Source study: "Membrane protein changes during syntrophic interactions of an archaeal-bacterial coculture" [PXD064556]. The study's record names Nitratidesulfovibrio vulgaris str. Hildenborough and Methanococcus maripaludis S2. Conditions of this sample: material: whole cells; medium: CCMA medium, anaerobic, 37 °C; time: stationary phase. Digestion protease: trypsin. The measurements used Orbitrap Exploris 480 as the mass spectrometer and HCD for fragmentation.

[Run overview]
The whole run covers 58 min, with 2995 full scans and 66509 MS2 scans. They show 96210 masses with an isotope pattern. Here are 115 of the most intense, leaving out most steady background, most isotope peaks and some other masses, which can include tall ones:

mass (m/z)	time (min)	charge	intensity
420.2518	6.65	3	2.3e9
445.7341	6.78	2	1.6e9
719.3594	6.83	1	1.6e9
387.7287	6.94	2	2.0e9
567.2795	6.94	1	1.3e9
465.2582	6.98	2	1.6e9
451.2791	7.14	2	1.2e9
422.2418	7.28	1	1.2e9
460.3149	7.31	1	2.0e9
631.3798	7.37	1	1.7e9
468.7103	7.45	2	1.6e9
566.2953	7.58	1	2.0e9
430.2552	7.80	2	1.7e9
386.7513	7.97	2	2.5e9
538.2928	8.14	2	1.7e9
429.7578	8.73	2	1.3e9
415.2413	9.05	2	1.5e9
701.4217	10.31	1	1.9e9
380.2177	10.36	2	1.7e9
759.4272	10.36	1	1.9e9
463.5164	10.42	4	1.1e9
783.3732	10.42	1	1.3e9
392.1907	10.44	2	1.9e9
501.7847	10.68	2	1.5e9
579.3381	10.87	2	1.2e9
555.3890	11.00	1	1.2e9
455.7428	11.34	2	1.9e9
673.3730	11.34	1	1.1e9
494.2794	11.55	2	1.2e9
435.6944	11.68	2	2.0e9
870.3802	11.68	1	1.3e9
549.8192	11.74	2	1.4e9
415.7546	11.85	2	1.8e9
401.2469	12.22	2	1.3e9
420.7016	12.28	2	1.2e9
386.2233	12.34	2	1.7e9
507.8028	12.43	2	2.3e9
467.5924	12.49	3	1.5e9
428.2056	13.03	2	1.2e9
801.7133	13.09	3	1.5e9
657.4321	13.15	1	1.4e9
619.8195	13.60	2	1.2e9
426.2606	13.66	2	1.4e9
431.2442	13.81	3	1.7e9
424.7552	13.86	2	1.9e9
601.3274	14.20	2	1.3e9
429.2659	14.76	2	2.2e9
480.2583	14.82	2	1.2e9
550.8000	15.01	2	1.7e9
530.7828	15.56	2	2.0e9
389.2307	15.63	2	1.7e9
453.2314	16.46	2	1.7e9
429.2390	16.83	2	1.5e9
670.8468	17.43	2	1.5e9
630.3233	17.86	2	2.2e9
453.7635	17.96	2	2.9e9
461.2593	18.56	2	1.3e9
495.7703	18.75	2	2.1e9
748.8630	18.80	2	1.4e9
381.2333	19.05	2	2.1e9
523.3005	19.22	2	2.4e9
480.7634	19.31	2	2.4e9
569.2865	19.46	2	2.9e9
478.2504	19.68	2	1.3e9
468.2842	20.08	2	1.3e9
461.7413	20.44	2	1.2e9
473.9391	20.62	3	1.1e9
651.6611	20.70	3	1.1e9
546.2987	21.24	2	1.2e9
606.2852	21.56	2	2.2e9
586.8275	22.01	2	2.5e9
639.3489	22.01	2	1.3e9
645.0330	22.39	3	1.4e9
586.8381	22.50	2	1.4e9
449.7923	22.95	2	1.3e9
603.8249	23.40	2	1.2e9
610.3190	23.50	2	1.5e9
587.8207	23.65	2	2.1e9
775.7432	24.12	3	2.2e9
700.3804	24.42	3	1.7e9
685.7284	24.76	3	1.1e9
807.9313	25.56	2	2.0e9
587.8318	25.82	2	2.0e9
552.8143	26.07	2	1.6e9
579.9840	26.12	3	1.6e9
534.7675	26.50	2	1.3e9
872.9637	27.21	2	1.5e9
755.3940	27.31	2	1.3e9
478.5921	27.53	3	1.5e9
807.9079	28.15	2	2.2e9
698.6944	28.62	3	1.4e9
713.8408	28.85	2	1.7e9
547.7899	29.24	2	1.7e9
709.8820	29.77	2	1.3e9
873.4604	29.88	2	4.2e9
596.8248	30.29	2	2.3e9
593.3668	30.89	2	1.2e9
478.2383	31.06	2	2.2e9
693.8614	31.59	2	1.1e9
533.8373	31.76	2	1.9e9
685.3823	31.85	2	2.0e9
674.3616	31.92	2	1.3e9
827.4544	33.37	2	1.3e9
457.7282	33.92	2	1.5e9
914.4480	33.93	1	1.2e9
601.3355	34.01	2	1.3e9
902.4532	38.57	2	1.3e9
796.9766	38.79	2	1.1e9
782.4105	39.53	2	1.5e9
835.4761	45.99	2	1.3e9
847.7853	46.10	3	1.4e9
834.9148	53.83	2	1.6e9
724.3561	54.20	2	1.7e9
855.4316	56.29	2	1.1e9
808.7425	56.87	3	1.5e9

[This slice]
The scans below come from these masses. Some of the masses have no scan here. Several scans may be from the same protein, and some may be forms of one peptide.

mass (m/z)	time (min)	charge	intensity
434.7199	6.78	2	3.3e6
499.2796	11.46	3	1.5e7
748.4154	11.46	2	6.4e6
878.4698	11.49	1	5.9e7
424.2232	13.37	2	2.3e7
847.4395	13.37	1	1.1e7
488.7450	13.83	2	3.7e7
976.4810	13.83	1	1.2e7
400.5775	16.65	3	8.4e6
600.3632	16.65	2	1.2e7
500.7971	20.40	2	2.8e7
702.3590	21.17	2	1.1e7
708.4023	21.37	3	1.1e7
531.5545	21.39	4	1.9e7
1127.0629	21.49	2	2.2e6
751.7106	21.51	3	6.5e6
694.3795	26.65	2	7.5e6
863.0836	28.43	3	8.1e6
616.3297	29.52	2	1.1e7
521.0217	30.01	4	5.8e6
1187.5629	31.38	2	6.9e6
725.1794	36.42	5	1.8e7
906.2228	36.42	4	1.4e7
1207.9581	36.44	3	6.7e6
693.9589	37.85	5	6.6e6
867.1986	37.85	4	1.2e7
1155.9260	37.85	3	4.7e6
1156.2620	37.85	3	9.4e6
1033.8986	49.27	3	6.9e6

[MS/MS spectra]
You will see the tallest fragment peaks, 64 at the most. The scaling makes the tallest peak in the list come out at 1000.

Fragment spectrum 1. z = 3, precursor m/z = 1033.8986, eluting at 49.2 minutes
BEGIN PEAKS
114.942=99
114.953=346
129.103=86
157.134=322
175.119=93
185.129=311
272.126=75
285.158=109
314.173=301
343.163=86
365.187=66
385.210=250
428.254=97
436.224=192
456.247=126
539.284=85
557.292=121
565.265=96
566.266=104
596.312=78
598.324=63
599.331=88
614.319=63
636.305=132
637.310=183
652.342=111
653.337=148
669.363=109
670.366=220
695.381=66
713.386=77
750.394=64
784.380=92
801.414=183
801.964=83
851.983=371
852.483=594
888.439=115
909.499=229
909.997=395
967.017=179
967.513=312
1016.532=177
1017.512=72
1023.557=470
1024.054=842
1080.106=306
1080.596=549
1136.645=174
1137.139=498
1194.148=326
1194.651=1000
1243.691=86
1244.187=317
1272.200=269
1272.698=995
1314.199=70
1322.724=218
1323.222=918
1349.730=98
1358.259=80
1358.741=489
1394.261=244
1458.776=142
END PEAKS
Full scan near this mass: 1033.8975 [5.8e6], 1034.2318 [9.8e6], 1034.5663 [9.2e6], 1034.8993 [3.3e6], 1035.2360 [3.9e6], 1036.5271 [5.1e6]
Peak annotations: y1+ +R 175.119, y15++ 851.983, y16++ +D 909.499, y17++ +D 967.017, y18++ +I 1023.557, y19++ +I 1080.106, y20++ +L 1136.645, y21++ +D 1194.148, y22++ +V 1243.691, y23++ +G 1272.200, y24++ +T 1322.724, y25++ +A 1358.259, b2+ +AL 185.129, b3+ +E 314.173, b4+ +A 385.210, b5+ +A 456.247, b6+ +T 557.292, b7+ +G 614.319, b8+ +V 713.386, y24-NH3++ 1314.199, y25-NH3++ 1349.730, b6-H2O+ 539.284, b7-H2O+ 596.312, b8-H2O+ 695.381, a2+ 157.134, a5+ 428.254, internal EAA 272.126, y15++ M+1 852.483, y16++ M+1 909.997, y17++ M+1 967.513, y18++ M+1 1024.054
What it could be: {"ALEAATGVDLIIDDTPETVILSAYSPLRR": "very high"}
From: Ribonuclease Y (rny, Q728D2, Nitratidesulfovibrio vulgaris)

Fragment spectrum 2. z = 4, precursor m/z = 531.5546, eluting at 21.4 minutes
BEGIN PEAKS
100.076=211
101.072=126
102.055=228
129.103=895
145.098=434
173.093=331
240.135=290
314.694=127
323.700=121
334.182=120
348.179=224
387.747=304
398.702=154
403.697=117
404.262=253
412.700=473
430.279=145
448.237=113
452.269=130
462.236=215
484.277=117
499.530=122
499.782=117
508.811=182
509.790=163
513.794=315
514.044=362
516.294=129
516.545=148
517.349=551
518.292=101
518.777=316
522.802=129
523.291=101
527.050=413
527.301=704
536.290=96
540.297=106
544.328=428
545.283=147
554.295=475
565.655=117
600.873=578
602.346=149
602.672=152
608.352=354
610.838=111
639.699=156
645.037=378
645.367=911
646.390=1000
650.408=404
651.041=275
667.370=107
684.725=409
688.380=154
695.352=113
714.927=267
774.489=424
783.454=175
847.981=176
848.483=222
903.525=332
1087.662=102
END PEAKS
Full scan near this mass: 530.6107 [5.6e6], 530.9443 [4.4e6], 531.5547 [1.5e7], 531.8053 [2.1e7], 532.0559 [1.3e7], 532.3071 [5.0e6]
Peak annotations: y3+ +TRK 404.262, y4+ +L 517.349, y5+ +E 646.390, y5++ 323.700, y6+ +K 774.489, y6++ 387.747, y7+ +E 903.525, y7++ 452.269, y8++ +I 508.811, y9+ +A 1087.662, y9++ 544.328, y10++ +L 600.873, y11++ +V 650.408, y12++ +E 714.927, y13++ +H 783.454, y14++ +E 847.981, y14+++ 565.655, y15+++ +K 608.352, y16+++ +Q 651.041, y17+++ +T 684.725, y17++++ 513.794, b2+ +AT 173.093, b6+ 695.352, b6++ 348.179, b7++ +E 412.700, b8++ +V 462.236, b9++ +L 518.777, b10++ +A 554.295, b11++ +I 610.838, b14+++ +EKE 536.290, y1-H2O+ 129.103, y5-H2O++ 314.694, b7-H2O++ 403.697, a2+ 145.098, precursor-H2O++++ 527.050, precursor-NH3++++ 527.301, Imm-Q 101.072, Imm-E 102.055, y17++++ M+1 514.044, y14++ M+1 848.483
What it could be: {"ATQKEHEVLAIEKELTRK": "very high"}
From: Ribonuclease Y (rny, Q728D2, Nitratidesulfovibrio vulgaris)

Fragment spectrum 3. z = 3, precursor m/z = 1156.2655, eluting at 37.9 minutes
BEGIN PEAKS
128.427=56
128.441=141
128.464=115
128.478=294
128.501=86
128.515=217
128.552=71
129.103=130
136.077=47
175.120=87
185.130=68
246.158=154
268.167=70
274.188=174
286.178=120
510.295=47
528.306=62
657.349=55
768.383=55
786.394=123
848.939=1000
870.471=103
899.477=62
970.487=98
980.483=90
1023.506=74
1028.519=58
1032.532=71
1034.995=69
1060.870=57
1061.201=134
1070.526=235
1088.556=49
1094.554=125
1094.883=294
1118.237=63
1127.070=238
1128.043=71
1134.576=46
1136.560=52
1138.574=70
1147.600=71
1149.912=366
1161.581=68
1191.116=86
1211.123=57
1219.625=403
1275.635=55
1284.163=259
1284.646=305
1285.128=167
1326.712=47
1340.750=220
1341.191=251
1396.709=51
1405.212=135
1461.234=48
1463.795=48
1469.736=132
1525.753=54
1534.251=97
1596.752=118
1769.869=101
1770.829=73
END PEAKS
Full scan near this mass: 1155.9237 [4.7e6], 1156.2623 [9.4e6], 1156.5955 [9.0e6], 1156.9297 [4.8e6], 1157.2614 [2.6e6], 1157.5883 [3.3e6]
Peak annotations: y1+ +R 175.120, y2+ +A 246.158, y10+ 1032.532, y11+ +E 1161.581, y15++ 848.939, y17++ +QD 970.487, y18++ +E 1034.995, y19++ +A 1070.526, y20++ +I 1127.070, y21++ +K 1191.116, y22++ +G 1219.625, y25++ +ELE 1405.212, y26++ +E 1469.736, y27++ +E 1534.251, y28+++ +L 1060.870, y29+++ +T 1094.554, b2+ +LA 185.130, b3+ +T 286.178, b5+ +LE 528.306, b6+ +E 657.349, b7+ +E 786.394, b8+ +L 899.477, b9+ +E 1028.519, b12+ +GKI 1326.712, y22-NH3++ 1211.123, y23-NH3++ 1275.635, y25-NH3++ 1396.709, y26-NH3++ 1461.234, y27-NH3++ 1525.753, b3-H2O+ 268.167, b5-H2O+ 510.295, b7-H2O+ 768.383, b18-NH3++ 1023.506, precursor-H2O+++ 1149.912, y28+++ M+1 1061.201, y29+++ M+1 1094.883
What it could be: {"LATLEEELEGKIAEQDHRLEEVSGLTAEEAR with an M+1 precursor": "very high"}
From: Ribonuclease Y (rny, Q728D2, Nitratidesulfovibrio vulgaris)

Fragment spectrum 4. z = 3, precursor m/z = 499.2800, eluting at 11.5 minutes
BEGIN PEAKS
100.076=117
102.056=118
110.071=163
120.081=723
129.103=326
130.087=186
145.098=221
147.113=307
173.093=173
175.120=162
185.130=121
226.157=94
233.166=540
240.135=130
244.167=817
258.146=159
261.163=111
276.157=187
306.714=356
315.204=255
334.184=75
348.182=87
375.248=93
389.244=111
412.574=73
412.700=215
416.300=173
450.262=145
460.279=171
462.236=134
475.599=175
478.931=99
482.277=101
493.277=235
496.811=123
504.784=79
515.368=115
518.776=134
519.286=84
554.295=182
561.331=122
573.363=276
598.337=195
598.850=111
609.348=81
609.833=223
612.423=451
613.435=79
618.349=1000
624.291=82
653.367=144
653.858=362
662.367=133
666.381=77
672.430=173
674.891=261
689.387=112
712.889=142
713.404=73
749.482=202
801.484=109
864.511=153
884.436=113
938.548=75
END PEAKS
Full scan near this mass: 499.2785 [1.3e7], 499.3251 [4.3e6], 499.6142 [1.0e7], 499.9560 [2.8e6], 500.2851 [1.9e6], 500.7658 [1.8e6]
Relative to scan 2, this peptide measures about 627.37 Da lighter. Shared peaks include scan 2's b2+, b6++, b7++, b8++, b9++ and b10++. Shifted by that mass, divided by the ion's charge: scan 2's y6+ to 147.113 (y1+ here), y7+ to 276.157 (y2+ here), y9+ to 460.279 (y4+ here), y17+++ to 475.599 (y12+++ here).
Peak annotations: y1+ +K 147.113, y2+ +E 276.157, y3+ +I 389.244, y4+ +A 460.279, y5+ +L 573.363, y6+ +V 672.430, y7+ +E 801.484, y10++ +KEH 598.337, y11++ +Q 662.367, y12++ +T 712.889, y12+++ 475.599, b2+ +AT 173.093, b6++ 348.182, b7++ +E 412.700, b8++ +V 462.236, b9++ +L 518.776, b10++ +A 554.295, y1-H2O+ 129.103, y1-NH3+ 130.087, y2-H2O+ 258.146, y11-H2O++ 653.367, y11-NH3++ 653.858, a2+ 145.098, precursor-H2O+++ 493.277, Imm-E 102.056, Imm-H 110.071
What it could be: {"ATQKEHEVLAIEK": "very high"}
From: Ribonuclease Y (rny, Q728D2, Nitratidesulfovibrio vulgaris)
Probable co-eluting peptide: FLNEKDHPVLKR (3+), giving y1+ 175.120, b2+ 261.163, y3+ 416.300, y4+ 515.368, y5+ 612.423, y6+ 749.482, y7+ 864.511

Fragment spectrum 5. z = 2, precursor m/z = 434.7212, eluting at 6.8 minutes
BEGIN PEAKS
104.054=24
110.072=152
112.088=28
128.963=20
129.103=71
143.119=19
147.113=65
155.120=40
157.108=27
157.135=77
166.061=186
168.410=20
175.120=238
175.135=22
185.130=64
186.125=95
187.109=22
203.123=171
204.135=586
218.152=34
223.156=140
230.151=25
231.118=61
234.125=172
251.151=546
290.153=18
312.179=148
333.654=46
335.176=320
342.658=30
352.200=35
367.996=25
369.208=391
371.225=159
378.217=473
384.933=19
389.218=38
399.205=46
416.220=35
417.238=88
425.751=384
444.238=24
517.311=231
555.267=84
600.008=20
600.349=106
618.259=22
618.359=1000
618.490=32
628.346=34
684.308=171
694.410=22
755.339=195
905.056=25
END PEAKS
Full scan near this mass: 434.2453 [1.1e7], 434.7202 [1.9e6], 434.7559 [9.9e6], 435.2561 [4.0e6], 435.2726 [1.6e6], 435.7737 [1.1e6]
Peak annotations: y1+ +R 175.120, y2+ +H 312.179, y4+ +QD 555.267, y5+ +E 684.308, y5++ 342.658, y6+ +A 755.339, b2+ +IA 185.130, y1-H2O+ 157.108, y5-H2O++ 333.654, a2+ 157.135, Imm-H 110.072, Imm-R-NH3 112.088
What it could be: {"IAEQDHR": "very high"}
From: Ribonuclease Y (rny, Q728D2, Nitratidesulfovibrio vulgaris)
Probable co-eluting peptide: LHTKVDR (2+), giving b2+ 251.151, b3+ 352.200, y3+ 389.218, y4+ 517.311, y5+ 618.359

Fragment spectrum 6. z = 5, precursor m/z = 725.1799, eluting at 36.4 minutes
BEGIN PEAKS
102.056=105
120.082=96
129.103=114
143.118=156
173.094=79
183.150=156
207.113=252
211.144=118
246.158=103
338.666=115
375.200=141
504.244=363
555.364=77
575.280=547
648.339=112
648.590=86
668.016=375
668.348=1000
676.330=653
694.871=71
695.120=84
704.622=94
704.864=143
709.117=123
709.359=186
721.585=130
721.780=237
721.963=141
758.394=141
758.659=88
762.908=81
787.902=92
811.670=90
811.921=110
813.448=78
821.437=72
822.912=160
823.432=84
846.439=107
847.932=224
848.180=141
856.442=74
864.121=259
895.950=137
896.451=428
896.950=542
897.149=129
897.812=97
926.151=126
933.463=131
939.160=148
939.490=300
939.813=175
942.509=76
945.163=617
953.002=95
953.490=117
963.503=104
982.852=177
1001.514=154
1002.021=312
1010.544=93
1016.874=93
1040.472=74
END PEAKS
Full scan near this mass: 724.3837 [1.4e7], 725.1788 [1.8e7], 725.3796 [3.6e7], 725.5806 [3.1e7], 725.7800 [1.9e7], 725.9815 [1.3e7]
Peak annotations: y2+ +AR 246.158, y3+ +E 375.200, y4+ +E 504.244, y5+ +A 575.280, y6+ +T 676.330, y6++ 338.666, y8+ +GL 846.439, y9+ +S 933.463, y23+++ 856.442, b5+ 555.364, b7+ +EE 813.448, b8+ +E 942.509, b17++ 963.503, b22+++ 864.121, b23+++ +V 897.149, b24+++ +S 926.151, b25+++ +G 945.163, b26+++ +L 982.852, precursor-H2O^5 721.585, precursor-NH3^5 721.780, Imm-E 102.056
What it could be: {"RLATLEEELEGKIAEQDHRLEEVSGLTAEEAR": "high"}
From: Ribonuclease Y (rny, Q728D2, Nitratidesulfovibrio vulgaris)

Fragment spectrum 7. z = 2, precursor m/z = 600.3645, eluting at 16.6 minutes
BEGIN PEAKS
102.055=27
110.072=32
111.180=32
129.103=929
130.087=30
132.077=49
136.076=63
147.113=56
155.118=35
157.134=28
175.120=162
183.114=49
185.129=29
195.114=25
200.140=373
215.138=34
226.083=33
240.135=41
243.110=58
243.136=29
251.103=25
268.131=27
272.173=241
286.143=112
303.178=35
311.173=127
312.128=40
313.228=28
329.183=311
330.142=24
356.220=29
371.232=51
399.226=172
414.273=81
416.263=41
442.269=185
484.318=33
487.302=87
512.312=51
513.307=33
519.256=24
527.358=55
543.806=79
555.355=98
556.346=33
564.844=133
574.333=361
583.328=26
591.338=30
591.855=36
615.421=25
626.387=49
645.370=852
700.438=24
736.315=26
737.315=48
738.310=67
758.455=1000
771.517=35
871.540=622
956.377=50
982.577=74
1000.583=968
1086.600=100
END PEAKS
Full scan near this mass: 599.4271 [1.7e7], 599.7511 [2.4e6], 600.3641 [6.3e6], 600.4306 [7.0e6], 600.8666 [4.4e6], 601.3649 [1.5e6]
Peak annotations: y1+ +R 175.120, y2+ +Q 303.178, y3+ +I 416.263, y4+ +A 487.302, y5+ +S 574.333, y6+ +A 645.370, y7+ +L 758.455, y8+ +I 871.540, y9+ +E 1000.583, y10++ +K 564.844, b2+ +AK 200.140, b3+ +E 329.183, b4+ +I 442.269, b5+ +L 555.355, b6+ +A 626.387, b10++ 513.307, y9-H2O+ 982.577, b2-NH3+ 183.114, b3-H2O+ 311.173, a4+ 414.273, a5+ 527.358, internal LA-CO 157.134, internal LA 185.129, internal EI-CO 215.138, internal EI 243.136, internal EIL 356.220, internal KEI 371.232, internal KEIL 484.318, Imm-E 102.055
What it could be: {"AKEILASAIQR": "very high"}
From: Ribonuclease Y (rny, Q728D2, Nitratidesulfovibrio vulgaris)

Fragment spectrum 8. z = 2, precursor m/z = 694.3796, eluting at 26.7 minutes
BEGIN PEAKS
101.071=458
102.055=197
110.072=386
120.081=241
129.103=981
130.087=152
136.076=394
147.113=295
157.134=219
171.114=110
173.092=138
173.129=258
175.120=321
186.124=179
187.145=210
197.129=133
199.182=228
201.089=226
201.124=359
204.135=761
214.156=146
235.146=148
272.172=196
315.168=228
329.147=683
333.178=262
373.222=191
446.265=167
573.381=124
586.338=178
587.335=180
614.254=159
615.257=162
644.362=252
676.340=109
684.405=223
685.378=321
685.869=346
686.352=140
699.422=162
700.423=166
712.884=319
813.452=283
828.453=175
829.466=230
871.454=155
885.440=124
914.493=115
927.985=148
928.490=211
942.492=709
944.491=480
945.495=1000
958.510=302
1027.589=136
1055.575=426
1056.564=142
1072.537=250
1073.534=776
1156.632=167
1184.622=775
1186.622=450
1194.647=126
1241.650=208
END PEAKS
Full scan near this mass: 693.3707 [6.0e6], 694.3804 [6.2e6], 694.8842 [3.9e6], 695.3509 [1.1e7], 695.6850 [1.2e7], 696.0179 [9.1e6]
Peak annotations: y1+ +K 147.113, y2+ +G 204.135, y3+ +E 333.178, y4+ +L 446.265, b6+ 684.405, b7+ +E 813.452, b8+ +E 942.492, b9+ +L 1055.575, b10+ +E 1184.622, b11+ +G 1241.650, y1-H2O+ 129.103, y1-NH3+ 130.087, y2-H2O+ 186.124, y3-H2O+ 315.168, a8+ 914.493, a9+ 1027.589, a10+ 1156.632, precursor-H2O++ 685.378, precursor-NH3++ 685.869, Imm-E 102.055
What it could be: {"RLATLEEELEGK": "very high"}
From: Ribonuclease Y (rny, Q728D2, Nitratidesulfovibrio vulgaris)

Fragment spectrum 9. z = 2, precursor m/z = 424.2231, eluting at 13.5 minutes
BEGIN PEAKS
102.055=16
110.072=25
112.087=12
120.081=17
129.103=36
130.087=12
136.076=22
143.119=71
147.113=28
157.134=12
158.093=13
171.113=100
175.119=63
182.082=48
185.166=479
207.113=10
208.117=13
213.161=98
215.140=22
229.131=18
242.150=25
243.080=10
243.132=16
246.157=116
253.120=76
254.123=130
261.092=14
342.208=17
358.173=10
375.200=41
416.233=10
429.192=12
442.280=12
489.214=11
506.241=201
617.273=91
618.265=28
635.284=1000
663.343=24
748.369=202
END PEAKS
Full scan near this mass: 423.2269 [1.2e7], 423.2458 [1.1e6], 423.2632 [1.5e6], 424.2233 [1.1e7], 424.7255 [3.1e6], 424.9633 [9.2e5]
Peak annotations: y1+ +R 175.119, y2+ +A 246.157, y3+ +E 375.200, y4+ +M 506.241, y5+ +E 635.284, y6+ +I 748.369, b2+ +VI 213.161, b3+ +E 342.208, y1-NH3+ 158.093, y2-NH3+ 229.131, y3-NH3+ 358.173, y4-NH3+ 489.214, y5-H2O+ 617.273, a2+ 185.166, internal EM-H2O 243.080, internal EM 261.092, Imm-E 102.055, Imm-R-NH3 112.087
What it could be: {"VIEMEAR": "very high"}
From: Ribonuclease Y (rny, Q728D2, Nitratidesulfovibrio vulgaris)

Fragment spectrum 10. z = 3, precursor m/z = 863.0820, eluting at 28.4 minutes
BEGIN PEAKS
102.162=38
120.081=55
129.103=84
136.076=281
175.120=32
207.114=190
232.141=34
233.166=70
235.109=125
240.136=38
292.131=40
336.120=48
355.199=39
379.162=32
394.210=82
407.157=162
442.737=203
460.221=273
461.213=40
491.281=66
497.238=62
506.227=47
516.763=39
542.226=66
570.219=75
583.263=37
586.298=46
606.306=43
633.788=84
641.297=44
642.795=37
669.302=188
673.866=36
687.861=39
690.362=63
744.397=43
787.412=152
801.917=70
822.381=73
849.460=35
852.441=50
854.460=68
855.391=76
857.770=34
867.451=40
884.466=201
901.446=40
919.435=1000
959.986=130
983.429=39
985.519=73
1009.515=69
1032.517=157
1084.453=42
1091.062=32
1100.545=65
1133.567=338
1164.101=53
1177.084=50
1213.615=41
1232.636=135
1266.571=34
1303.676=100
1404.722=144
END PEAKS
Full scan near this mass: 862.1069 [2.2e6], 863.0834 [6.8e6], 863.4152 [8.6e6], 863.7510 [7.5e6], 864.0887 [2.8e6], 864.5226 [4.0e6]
Peak annotations: y1+ +R 175.120, y2+ +G 232.141, y4+ +MK 491.281, y5+ +D 606.306, y7+ +SE 822.381, y8+ +P 919.435, y8++ 460.221, y9+ +L 1032.517, y9++ 516.763, y10+ +T 1133.567, y11+ +V 1232.636, y12+ +A 1303.676, y13+ +T 1404.722, y18++ 959.986, y19++ +V 1009.515, y20++ +Y 1091.062, y22++ +GD 1177.084, b2+ +YA 235.109, b3+ +G 292.131, b4+ +D 407.157, b5+ +Y 570.219, b12-H2O+ 1266.571, a2+ 207.114, a4+ 379.162, a5+ 542.226, internal GDY 336.120, Imm-Y 136.076
What it could be: {"YAGDYVGEQTVTAVTLPSEDMKGR": "high"}
From: Ribonuclease Y (rny, Q728D2, Nitratidesulfovibrio vulgaris)

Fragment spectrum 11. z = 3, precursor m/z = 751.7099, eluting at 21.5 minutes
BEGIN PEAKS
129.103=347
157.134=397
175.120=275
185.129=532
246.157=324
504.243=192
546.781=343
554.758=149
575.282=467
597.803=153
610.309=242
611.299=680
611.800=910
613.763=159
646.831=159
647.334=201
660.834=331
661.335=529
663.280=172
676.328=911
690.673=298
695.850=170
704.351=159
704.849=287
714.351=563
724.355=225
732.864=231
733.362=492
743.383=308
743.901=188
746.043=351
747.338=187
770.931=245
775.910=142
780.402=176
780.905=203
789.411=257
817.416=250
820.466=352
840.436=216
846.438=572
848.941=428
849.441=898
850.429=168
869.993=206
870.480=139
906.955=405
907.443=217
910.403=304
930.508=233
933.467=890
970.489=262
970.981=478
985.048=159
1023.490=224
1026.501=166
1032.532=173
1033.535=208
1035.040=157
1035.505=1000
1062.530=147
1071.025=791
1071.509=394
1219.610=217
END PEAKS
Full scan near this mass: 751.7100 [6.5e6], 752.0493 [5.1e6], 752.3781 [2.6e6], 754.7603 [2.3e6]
Relative to scan 6, the neutral mass is about 1368.76 Da lighter. Shared peaks include that scan's y2+, y4+, y5+, y6+, y8+ and y9+.
Peak annotations: y1+ +R 175.120, y2+ +A 246.157, y4+ +EE 504.243, y5+ +A 575.282, y6+ +T 676.328, y7+ +L 789.411, y8+ +G 846.438, y9+ +S 933.467, y10+ +V 1032.532, y14++ 780.402, y15++ +H 848.941, y17++ +QD 970.489, b2+ +IA 185.129, b7+ 850.429, b9++ +LE 546.781, b10++ +E 611.299, b11++ +V 660.834, b12++ +S 704.351, b13++ +G 732.864, y15-NH3++ 840.436, y18-NH3++ 1026.501, b13-NH3++ 724.355, a2+ 157.134, precursor-NH3+++ 746.043, b10++ M+1 611.800, b11++ M+1 661.335, y14++ M+1 780.905, y10+ M+1 1033.535
What it could be: {"IAEQDHRLEEVSGLTAEEAR": "very high"}
From: Ribonuclease Y (rny, Q728D2, Nitratidesulfovibrio vulgaris)

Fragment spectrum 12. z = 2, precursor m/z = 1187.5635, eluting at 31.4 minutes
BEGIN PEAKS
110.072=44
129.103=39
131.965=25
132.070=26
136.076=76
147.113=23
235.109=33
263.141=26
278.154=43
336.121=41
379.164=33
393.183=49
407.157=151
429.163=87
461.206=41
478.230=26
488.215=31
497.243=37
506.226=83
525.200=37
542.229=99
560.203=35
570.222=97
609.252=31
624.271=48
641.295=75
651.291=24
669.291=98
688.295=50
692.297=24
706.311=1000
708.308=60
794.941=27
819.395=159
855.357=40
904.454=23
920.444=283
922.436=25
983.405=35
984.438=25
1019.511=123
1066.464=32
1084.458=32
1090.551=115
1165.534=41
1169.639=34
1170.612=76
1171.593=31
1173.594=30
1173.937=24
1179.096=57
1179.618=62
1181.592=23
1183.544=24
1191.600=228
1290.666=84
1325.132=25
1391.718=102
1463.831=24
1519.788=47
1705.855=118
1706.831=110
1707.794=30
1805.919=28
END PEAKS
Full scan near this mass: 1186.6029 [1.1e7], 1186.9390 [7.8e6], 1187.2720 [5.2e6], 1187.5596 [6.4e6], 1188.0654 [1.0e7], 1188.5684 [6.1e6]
Compared with scan 10, this peptide measures about 213.11 Da lighter. Shared peaks include scan 10's b2+, b4+ and b5+. Shifted by that mass: that scan's y8+ to 706.311 (y6+ here), y9+ to 819.395 (y7+ here), y10+ to 920.444 (y8+ here), y11+ to 1019.511 (y9+ here), y12+ to 1090.551 (y10+ here).
Peak annotations: y1+ +K 147.113, y2+ +M 278.154, y3+ +D 393.183, y5+ +SE 609.252, y6+ +P 706.311, y7+ +L 819.395, y8+ +T 920.444, y9+ +V 1019.511, y10+ +A 1090.551, y11+ +T 1191.600, y12+ +V 1290.666, y13+ +T 1391.718, y14+ +Q 1519.788, y16+ +GE 1705.855, b2+ +YA 235.109, b4+ +GD 407.157, b5+ +Y 570.222, b6+ +V 669.291, b8+ +GE 855.357, b9+ +Q 983.405, b10+ +T 1084.458, b11+ +V 1183.544, y1-H2O+ 129.103, y6-H2O+ 688.295, y11-H2O+ 1173.594, b7-H2O+ 708.308, b10-H2O+ 1066.464, b11-H2O+ 1165.534, a4+ 379.164, a5+ 542.229, a6+ 641.295, internal YV 263.141, internal GDY 336.121, internal PSED 429.163, internal PSEDM 560.203, Imm-Y 136.076
What it could be: {"YAGDYVGEQTVTAVTLPSEDMK": "very high"}
From: Ribonuclease Y (rny, Q728D2, Nitratidesulfovibrio vulgaris)

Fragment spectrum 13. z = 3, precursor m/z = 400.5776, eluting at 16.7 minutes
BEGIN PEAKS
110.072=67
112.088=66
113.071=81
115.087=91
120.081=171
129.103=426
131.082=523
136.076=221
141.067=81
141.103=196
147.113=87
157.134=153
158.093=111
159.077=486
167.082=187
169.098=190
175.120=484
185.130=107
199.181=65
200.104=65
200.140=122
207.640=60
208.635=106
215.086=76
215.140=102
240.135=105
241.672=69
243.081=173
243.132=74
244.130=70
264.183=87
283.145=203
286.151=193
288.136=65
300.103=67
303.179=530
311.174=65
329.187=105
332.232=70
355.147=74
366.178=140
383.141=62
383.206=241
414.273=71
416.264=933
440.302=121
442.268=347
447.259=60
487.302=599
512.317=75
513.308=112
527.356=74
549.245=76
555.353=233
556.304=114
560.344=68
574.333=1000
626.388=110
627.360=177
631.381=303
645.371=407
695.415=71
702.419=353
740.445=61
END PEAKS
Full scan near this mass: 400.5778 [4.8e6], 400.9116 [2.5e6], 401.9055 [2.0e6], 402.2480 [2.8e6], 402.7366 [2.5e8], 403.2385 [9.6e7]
Same neutral mass as scan 7, in a different charge state and at about the same time. Shared peaks include that scan's b6+, b10++, y1+, y2+, y3+, y4+, y5+ and y6+.
Peak annotations: y1+ +R 175.120, y2+ +Q 303.179, y3+ +I 416.264, y3++ 208.635, y4+ +A 487.302, y5+ +S 574.333, y6+ +A 645.371, b2+ +AK 200.140, b3+ +E 329.187, b4+ +I 442.268, b5+ +L 555.353, b6+ +A 626.388, b10++ 513.308, y1-NH3+ 158.093, y2-NH3+ 286.151, y6-H2O+ 627.360, y7-H2O+ 740.445, b3-H2O+ 311.174, b7-H2O+ 695.415, a4+ 414.273, a5+ 527.356, internal AS-CO 131.082, internal AS-H2O 141.067, internal LA-CO 157.134, internal AS 159.077, internal LA 185.130, Imm-R-NH3 112.088
What it could be: {"AKEILASAIQR": "very high"}
From: Ribonuclease Y (rny, Q728D2, Nitratidesulfovibrio vulgaris)

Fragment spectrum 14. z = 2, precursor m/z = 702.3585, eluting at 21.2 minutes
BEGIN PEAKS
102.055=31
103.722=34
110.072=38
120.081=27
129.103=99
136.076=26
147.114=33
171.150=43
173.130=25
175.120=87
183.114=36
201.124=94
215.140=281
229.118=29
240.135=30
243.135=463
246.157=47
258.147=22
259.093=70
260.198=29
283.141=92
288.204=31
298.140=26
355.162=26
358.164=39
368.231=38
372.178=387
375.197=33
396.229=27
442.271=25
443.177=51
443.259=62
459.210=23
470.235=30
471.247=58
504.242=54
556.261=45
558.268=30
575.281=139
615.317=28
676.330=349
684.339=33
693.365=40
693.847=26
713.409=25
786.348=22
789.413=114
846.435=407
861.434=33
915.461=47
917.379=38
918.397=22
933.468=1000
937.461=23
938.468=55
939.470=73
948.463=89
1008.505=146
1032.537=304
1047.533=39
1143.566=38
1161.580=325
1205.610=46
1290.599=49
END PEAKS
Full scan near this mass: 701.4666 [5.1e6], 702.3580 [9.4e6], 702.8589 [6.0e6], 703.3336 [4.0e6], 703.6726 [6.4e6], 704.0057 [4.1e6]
Compared with scan 11, this peptide measures about 849.41 Da lighter. Shared peaks include that scan's y2+, y4+, y5+, y6+, y7+, y8+, y9+ and y10+.
Peak annotations: y1+ +R 175.120, y2+ +A 246.157, y3+ +E 375.197, y4+ +E 504.242, y5+ +A 575.281, y6+ +T 676.330, y7+ +L 789.413, y8+ +G 846.435, y9+ +S 933.468, y10+ +V 1032.537, y11+ +E 1161.580, b2+ +LE 243.135, b3+ +E 372.178, b4+ +V 471.247, y9-H2O+ 915.461, y11-H2O+ 1143.566, a2+ 215.140, precursor-NH3++ 693.847, internal EV-CO 201.124, internal EV 229.118, internal SGL-H2O 240.135, internal SGL 258.147, internal EE 259.093, internal EEV 358.164, Imm-E 102.055
What it could be: {"LEEVSGLTAEEAR": "very high"}
From: Ribonuclease Y (rny, Q728D2, Nitratidesulfovibrio vulgaris)

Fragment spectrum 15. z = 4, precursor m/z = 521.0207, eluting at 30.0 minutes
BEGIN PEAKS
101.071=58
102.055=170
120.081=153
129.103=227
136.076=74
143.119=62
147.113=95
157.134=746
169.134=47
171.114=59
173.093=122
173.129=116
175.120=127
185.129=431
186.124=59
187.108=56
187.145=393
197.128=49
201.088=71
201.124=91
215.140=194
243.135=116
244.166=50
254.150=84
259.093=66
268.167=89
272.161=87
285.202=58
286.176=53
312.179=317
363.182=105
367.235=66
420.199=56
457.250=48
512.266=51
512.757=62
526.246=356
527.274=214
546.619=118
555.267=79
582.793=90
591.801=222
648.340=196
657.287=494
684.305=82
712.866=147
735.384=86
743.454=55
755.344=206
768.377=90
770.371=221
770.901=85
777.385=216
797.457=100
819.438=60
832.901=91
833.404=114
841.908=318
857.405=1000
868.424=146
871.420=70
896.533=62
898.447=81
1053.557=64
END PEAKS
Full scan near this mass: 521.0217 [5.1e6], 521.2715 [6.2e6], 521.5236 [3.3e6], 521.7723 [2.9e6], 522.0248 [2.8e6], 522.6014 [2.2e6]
Against scan 5, this peptide measures about 1212.63 Da heavier. Shared peaks include scan 5's b2+, y1+, y2+, y4+, y5+ and y6+.
Peak annotations: y1+ +R 175.120, y2+ +H 312.179, y4+ +QD 555.267, y5+ +E 684.305, y6+ +A 755.344, y7+ +I 868.424, y9+ +GK 1053.557, y9++ 527.274, y10++ +E 591.801, y11++ +L 648.340, y12++ +E 712.866, y13++ +E 777.385, y14++ +E 841.908, y15++ +L 898.447, b2+ +LA 185.129, b3+ +T 286.176, y10-H2O++ 582.793, y14-H2O++ 832.901, y14-NH3++ 833.404, b3-H2O+ 268.167, b7-H2O+ 768.377, a2+ 157.134, internal AT 173.093, internal GK 186.124, internal TL-CO 187.145, internal TL-H2O 197.128, internal AE 201.088, internal TL 215.140, internal LE 243.135, internal EE 259.093, Imm-Q 101.071, Imm-E 102.055
What it could be: {"LATLEEELEGKIAEQDHR": "very high"}
From: Ribonuclease Y (rny, Q728D2, Nitratidesulfovibrio vulgaris)

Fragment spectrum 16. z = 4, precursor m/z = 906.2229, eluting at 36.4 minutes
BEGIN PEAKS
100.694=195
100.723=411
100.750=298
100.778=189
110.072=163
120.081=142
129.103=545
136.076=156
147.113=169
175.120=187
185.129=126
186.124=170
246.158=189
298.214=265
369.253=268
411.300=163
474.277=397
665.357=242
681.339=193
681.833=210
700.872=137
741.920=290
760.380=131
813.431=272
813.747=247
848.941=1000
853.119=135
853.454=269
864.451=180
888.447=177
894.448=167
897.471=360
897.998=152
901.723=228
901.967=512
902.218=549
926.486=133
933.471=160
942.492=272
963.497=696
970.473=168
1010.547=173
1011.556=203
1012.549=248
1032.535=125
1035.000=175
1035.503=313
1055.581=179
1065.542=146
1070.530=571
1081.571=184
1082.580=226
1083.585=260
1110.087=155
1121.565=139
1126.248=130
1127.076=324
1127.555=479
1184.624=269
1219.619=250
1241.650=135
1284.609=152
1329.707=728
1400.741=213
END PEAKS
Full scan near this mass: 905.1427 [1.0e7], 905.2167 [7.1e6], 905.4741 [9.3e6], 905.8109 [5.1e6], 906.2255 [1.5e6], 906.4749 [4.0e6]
The same neutral mass as scan 6, in a different charge state and at about the same time. Recurring here: that scan's b8+, b17++, y2+ and y9+.
Peak annotations: y1+ +R 175.120, y2+ +A 246.158, y9+ 933.471, y10+ +V 1032.535, y15++ 848.941, y17++ +QD 970.473, y18++ +E 1035.000, y19++ +A 1070.530, y20++ +I 1127.076, y22++ +GK 1219.619, y22+++ 813.431, b8+ 942.492, b9+ +L 1055.581, b10+ +E 1184.624, b11+ +G 1241.650, b13++ +KI 741.920, b17++ 963.497, b19++ +HR 1110.087, b30+++ 1126.248, b16-NH3++ 897.471, precursor-H2O++++ 901.723, precursor-NH3++++ 901.967, internal LA 185.129, internal GK 186.124, Imm-H 110.072, precursor-NH3++++ M+1 902.218, y18++ M+1 1035.503
What it could be: {"RLATLEEELEGKIAEQDHRLEEVSGLTAEEAR": "high"}
From: Ribonuclease Y (rny, Q728D2, Nitratidesulfovibrio vulgaris)

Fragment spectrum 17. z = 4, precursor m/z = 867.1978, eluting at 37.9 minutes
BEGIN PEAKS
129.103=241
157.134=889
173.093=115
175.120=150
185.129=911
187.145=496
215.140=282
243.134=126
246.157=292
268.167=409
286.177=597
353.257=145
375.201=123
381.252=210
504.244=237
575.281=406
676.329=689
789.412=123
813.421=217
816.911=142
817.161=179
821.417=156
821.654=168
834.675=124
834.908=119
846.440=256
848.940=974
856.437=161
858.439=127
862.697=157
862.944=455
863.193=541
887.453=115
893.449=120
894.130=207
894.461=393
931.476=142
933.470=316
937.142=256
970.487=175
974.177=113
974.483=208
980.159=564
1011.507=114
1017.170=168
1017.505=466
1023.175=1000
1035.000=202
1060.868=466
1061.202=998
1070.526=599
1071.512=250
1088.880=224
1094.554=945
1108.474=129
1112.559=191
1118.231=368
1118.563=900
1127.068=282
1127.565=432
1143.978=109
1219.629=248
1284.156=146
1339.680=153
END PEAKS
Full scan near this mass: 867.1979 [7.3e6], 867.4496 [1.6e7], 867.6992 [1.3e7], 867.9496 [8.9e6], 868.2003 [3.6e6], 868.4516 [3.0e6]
Compared with scan 16, the neutral mass is about 156.10 Da lighter. The peaks in common include scan 16's y9+, y15++, y17++, y18++, y19++, y20++, y22++ and y22+++.
Peak annotations: y1+ +R 175.120, y2+ +A 246.157, y3+ +E 375.201, y4+ +E 504.244, y5+ +A 575.281, y6+ +T 676.329, y7+ +L 789.412, y8+ +G 846.440, y9+ +S 933.470, y15++ 848.940, y17++ +QD 970.487, y18++ +E 1035.000, y19++ +A 1070.526, y20++ +I 1127.068, y22++ +GK 1219.629, y22+++ 813.421, y23++ +E 1284.156, y23+++ 856.437, y24+++ +L 894.130, y25+++ +E 937.142, y26+++ +E 980.159, y27+++ +E 1023.175, y28+++ +L 1060.868, y29+++ +T 1094.554, y30+++ +A 1118.231, b2+ +LA 185.129, b3+ +T 286.177, y20-NH3++ 1118.563, b3-H2O+ 268.167, b4-H2O+ 381.252, a2+ 157.134, precursor-H2O++++ 862.697, precursor-NH3++++ 862.944, internal AT 173.093, internal TL-CO 187.145, internal TL 215.140, internal LE 243.134, precursor-NH3++++ M+1 863.193, y24+++ M+1 894.461, y28+++ M+1 1061.202, y20++ M+1 1127.565
What it could be: {"LATLEEELEGKIAEQDHRLEEVSGLTAEEAR": "very high"}
From: Ribonuclease Y (rny, Q728D2, Nitratidesulfovibrio vulgaris)

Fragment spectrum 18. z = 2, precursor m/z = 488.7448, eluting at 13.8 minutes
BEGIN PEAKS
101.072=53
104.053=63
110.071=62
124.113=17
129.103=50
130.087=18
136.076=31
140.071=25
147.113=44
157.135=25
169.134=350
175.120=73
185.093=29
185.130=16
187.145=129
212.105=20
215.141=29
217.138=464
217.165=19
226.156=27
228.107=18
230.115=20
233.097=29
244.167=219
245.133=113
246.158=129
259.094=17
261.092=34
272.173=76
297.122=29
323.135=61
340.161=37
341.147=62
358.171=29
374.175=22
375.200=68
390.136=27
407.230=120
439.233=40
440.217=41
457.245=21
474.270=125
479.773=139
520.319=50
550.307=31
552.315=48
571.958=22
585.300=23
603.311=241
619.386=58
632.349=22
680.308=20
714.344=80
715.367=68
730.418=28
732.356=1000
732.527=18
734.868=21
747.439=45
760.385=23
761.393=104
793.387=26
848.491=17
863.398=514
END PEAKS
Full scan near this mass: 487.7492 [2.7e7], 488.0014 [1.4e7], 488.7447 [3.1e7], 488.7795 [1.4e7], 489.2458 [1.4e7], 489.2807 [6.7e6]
Peak annotations: y1+ +R 175.120, y2+ +A 246.158, y3+ +E 375.200, y4+ +V 474.270, y5+ +E 603.311, y6+ +E 732.356, y7+ +M 863.398, b2+ +IM 245.133, b3+ +E 374.175, y3-NH3+ 358.171, y4-NH3+ 457.245, y5-H2O+ 585.300, y6-H2O+ 714.344, a2+ 217.138, internal ME-CO 233.097, internal EE 259.094, internal ME 261.092, internal MEE 390.136, Imm-M 104.053
What it could be: {"IMEEVEAR": "very high"}
From: Ribonuclease Y (rny, Q728D2, Nitratidesulfovibrio vulgaris)
Probable co-eluting peptide: QTQVIYPK (2+), giving y1+ 147.113, b2+ 230.115, y2+ 244.167, y3+ 407.230, y4+ 520.319, y5+ 619.386, y6+ 747.439, y7+ 848.491

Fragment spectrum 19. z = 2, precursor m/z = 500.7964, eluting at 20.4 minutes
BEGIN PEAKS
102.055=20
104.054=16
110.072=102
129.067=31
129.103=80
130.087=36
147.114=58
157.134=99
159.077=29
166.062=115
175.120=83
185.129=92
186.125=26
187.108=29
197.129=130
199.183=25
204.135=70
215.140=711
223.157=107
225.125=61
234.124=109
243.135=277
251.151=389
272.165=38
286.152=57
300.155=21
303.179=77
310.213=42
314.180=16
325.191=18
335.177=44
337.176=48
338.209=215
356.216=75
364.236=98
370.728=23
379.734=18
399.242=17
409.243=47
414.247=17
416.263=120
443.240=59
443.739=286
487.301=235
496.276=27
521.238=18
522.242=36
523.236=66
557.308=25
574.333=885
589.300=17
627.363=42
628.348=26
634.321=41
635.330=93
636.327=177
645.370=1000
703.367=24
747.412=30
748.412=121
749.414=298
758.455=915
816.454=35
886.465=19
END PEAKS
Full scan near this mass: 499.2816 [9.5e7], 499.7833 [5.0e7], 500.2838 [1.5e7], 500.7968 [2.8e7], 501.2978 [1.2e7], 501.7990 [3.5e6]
Compared with scan 13, this peptide measures about 199.13 Da lighter. The peaks in common include that scan's y1+, y2+, y3+, y4+, y5+ and y6+. Moved by the same mass: that scan's b4+ to 243.135 (b2+ here), b5+ to 356.216 (b3+ here).
Peak annotations: y1+ +R 175.120, y2+ +Q 303.179, y3+ +I 416.263, y4+ +A 487.301, y5+ +S 574.333, y6+ +A 645.370, y7+ +L 758.455, y7++ 379.734, b2+ +EI 243.135, b3+ +L 356.216, y2-NH3+ 286.152, y5-NH3+ 557.308, y6-H2O+ 627.363, y6-NH3+ 628.348, y6-H2O++ 314.180, y7-H2O++ 370.728, b2-H2O+ 225.125, b3-H2O+ 338.209, b4-H2O+ 409.243, b5-H2O+ 496.276, a1+ 102.055, a2+ 215.140, internal LA-CO 157.134, internal AS 159.077, internal LA 185.129
What it could be: {"EILASAIQR": "very high"}
From: Ribonuclease Y (rny, Q728D2, Nitratidesulfovibrio vulgaris)
Probable co-eluting peptide: LHILGEMGK (2+), giving y1+ 147.114, y2+ 204.135, b2+ 251.151, y3+ 335.177, b3+ 364.236, y5+ 521.238, y6+ 634.321, y7+ 747.412

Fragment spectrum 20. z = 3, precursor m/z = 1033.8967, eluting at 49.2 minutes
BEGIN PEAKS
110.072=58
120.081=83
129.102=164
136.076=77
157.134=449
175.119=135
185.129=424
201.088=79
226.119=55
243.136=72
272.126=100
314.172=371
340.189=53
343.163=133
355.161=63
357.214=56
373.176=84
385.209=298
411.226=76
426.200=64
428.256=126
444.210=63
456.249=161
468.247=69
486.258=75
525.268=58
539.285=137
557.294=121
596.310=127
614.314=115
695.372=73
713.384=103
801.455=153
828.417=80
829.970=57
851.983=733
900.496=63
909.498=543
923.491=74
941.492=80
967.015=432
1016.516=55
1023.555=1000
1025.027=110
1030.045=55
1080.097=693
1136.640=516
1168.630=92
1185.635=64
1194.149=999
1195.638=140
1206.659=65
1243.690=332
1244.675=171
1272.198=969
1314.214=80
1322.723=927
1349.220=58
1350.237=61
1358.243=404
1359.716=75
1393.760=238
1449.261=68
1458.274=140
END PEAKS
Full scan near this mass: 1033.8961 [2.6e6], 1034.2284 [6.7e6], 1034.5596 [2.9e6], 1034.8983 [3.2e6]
Same precursor as scan 1 and at about the same time. The peaks in common include that scan's y18++, y19++, y20++, y21++, y22++, y23++, y24++ and y25++.
Peak annotations: y1+ +R 175.119, y14++ 801.455, y15++ +T 851.983, y16++ +D 909.498, y17++ +D 967.015, y18++ +I 1023.555, y19++ +I 1080.097, y20++ +L 1136.640, y21++ +D 1194.149, y22++ +V 1243.690, y23++ +G 1272.198, y24++ +T 1322.723, y25++ +A 1358.243, y26++ +A 1393.760, y27++ +E 1458.274, b2+ +AL 185.129, b3+ +E 314.172, b4+ +A 385.209, b5+ +A 456.249, b6+ +T 557.294, b7+ +G 614.314, b8+ +V 713.384, b9+ +D 828.417, b10+ +L 941.492, y16-H2O++ 900.496, y21-NH3++ 1185.635, y24-NH3++ 1314.214, y25-H2O++ 1349.220, y27-H2O++ 1449.261, b6-H2O+ 539.285, b7-H2O+ 596.310, b8-H2O+ 695.372, b10-H2O+ 923.491, a2+ 157.134, a4+ 357.214, a5+ 428.256, internal EA 201.088, internal LE 243.136, internal EAA 272.126, internal EAAT 373.176, Imm-Y 136.076
What it could be: {"ALEAATGVDLIIDDTPETVILSAYSPLRR": "very high"}
From: Ribonuclease Y (rny, Q728D2, Nitratidesulfovibrio vulgaris)

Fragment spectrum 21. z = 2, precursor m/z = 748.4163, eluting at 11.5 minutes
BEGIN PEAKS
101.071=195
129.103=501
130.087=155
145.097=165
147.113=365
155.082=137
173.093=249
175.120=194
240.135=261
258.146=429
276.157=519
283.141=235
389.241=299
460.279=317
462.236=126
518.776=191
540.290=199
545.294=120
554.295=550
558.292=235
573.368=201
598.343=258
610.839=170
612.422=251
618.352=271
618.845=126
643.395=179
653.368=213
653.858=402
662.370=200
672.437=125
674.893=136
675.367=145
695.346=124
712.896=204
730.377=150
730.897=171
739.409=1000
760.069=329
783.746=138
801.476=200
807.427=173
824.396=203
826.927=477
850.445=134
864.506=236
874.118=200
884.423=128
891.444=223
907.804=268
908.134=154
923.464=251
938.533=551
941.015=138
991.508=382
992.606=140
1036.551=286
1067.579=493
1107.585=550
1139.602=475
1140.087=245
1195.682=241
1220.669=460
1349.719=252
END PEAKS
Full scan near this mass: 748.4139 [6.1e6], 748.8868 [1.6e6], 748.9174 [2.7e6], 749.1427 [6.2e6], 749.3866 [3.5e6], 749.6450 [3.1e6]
The same neutral mass as scan 4, at another charge and at about the same time. Shared peaks include scan 4's y3+, y4+, y5+, y6+, y7+, y10++, y11++ and y12++.
Peak annotations: y1+ +K 147.113, y2+ +E 276.157, y3+ +I 389.241, y4+ +A 460.279, y5+ +L 573.368, y6+ +V 672.437, y7+ +E 801.476, y8+ +H 938.533, y9+ +E 1067.579, y10+ +K 1195.682, y10++ 598.343, y11++ +Q 662.370, y12++ +T 712.896, b2+ +AT 173.093, b5+ +QKE 558.292, b6+ +H 695.346, b7+ +E 824.396, b8+ +V 923.464, b8++ 462.236, b9+ +L 1036.551, b9++ 518.776, b10+ +A 1107.585, b10++ 554.295, b11+ +I 1220.669, b11++ 610.839, b12+ +E 1349.719, b12++ 675.367, y1-H2O+ 129.103, y1-NH3+ 130.087, y2-H2O+ 258.146, y11-H2O++ 653.368, y11-NH3++ 653.858, b2-H2O+ 155.082, b3-H2O+ 283.141, b10-H2O++ 545.294, a2+ 145.097, precursor-H2O++ 739.409, Imm-Q 101.071
What it could be: {"ATQKEHEVLAIEK": "very high"}
From: Ribonuclease Y (rny, Q728D2, Nitratidesulfovibrio vulgaris)

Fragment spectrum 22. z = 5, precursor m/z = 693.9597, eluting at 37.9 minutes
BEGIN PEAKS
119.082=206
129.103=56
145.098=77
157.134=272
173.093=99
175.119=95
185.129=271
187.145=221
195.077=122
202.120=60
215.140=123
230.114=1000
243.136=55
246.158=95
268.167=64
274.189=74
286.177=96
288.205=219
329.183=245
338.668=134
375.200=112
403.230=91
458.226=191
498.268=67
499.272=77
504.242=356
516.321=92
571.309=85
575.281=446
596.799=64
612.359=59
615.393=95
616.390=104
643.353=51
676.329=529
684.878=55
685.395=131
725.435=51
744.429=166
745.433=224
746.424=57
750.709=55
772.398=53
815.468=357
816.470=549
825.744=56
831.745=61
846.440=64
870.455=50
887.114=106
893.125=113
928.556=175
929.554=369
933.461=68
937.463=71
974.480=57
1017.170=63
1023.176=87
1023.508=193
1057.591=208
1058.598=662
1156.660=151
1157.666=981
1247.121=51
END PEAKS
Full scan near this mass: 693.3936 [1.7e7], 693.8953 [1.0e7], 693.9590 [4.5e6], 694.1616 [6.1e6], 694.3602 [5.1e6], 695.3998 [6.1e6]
The same neutral mass as scan 17, in a different charge state and at about the same time. Shared peaks include scan 17's y2+, y3+, y4+, y5+, y6+, y8+, y9+ and y27+++.
Peak annotations: y1+ +R 175.119, y2+ +A 246.158, y3+ +E 375.200, y4+ +E 504.242, y5+ +A 575.281, y6+ +T 676.329, y6++ 338.668, y8+ +GL 846.440, y9+ +S 933.461, y27+++ 1023.176, b2+ +LA 185.129, b3+ +T 286.177, b24+++ 893.125, b3-H2O+ 268.167, b18-NH3++ 1023.508, a2+ 157.134
What it could be: {"LATLEEELEGKIAEQDHRLEEVSGLTAEEAR": "high"}
From: Ribonuclease Y (rny, Q728D2, Nitratidesulfovibrio vulgaris)
Probable co-eluting peptide: TQVELAEVLDIR (2+), giving b2+ 230.114, y2+ 288.205, b3+ 329.183, y3+ 403.230, b4+ 458.226, b5+ 571.309, y6+ 744.429, y7+ 815.468, b8+ 870.455, y8+ 928.556, y9+ 1057.591, y10+ 1156.660

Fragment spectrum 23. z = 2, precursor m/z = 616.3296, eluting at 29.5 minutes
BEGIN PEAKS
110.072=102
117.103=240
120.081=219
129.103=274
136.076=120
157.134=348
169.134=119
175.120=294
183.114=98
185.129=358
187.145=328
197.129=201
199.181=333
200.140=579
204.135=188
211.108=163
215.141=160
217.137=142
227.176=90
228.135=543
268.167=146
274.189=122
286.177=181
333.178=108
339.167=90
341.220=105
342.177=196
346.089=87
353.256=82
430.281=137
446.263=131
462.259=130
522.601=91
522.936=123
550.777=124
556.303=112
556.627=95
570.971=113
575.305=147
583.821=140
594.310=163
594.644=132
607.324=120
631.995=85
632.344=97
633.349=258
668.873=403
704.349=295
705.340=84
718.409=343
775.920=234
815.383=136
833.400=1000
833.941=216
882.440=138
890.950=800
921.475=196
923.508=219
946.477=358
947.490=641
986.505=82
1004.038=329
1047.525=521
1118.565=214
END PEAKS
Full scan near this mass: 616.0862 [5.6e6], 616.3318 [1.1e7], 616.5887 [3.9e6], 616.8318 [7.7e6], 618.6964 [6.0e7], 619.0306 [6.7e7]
Against scan 8, the neutral mass is about 156.10 Da lighter. Shared peaks include that scan's y2+, y3+ and y4+.
Peak annotations: y2+ +GK 204.135, y3+ +E 333.178, y4+ +L 446.263, y5+ +E 575.305, y6+ +E 704.349, y7+ +E 833.400, y8+ +L 946.477, y9+ +T 1047.525, y10+ +A 1118.565, b2+ +LA 185.129, b3+ +T 286.177, y1-H2O+ 129.103, y7-H2O+ 815.383, y10-H2O++ 550.777, b3-H2O+ 268.167, a2+ 157.134, precursor-H2O++ 607.324
What it could be: {"LATLEEELEGK": "very high"}
From: Ribonuclease Y (rny, Q728D2, Nitratidesulfovibrio vulgaris)

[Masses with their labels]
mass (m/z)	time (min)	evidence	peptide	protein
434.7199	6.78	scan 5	IAEQDHR	rny
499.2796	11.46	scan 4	ATQKEHEVLAIEK	rny
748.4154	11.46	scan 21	ATQKEHEVLAIEK	rny
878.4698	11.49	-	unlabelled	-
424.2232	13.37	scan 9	VIEMEAR	rny
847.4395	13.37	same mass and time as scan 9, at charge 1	VIEMEAR	rny
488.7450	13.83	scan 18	IMEEVEAR	rny
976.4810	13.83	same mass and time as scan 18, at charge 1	IMEEVEAR	rny
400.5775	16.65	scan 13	AKEILASAIQR	rny
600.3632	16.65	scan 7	AKEILASAIQR	rny
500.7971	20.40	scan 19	EILASAIQR	rny
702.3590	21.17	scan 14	LEEVSGLTAEEAR	rny
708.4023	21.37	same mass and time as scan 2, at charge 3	ATQKEHEVLAIEKELTRK	rny
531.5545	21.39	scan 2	ATQKEHEVLAIEKELTRK	rny
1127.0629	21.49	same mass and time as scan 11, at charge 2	IAEQDHRLEEVSGLTAEEAR	rny
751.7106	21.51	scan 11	IAEQDHRLEEVSGLTAEEAR	rny
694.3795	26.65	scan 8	RLATLEEELEGK	rny
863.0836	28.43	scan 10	YAGDYVGEQTVTAVTLPSEDMKGR	rny
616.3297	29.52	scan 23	LATLEEELEGK	rny
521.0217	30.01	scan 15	LATLEEELEGKIAEQDHR	rny
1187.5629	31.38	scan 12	YAGDYVGEQTVTAVTLPSEDMK	rny
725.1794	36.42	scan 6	RLATLEEELEGKIAEQDHRLEEVSGLTAEEAR	rny
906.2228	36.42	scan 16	RLATLEEELEGKIAEQDHRLEEVSGLTAEEAR	rny
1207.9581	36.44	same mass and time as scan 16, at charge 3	RLATLEEELEGKIAEQDHRLEEVSGLTAEEAR	rny
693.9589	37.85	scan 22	LATLEEELEGKIAEQDHRLEEVSGLTAEEAR	rny
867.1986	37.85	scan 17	LATLEEELEGKIAEQDHRLEEVSGLTAEEAR	rny
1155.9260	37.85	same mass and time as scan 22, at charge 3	LATLEEELEGKIAEQDHRLEEVSGLTAEEAR	rny
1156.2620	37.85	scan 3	LATLEEELEGKIAEQDHRLEEVSGLTAEEAR with an M+1 precursor	rny
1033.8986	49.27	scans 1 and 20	ALEAATGVDLIIDDTPETVILSAYSPLRR	rny

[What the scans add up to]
- Scans 1, 2, 3, 4, 5, 6, 7, 8, 9, 10, 11, 12, 13, 14, 15, 16, 17, 18, 19, 20, 21, 22 and 23: 17 peptides of Ribonuclease Y (rny, Q728D2, Nitratidesulfovibrio vulgaris). These scans cover residues 104-121, 124-155, 158-165, 176-182, 189-223 and 234-262 of its 519 residues.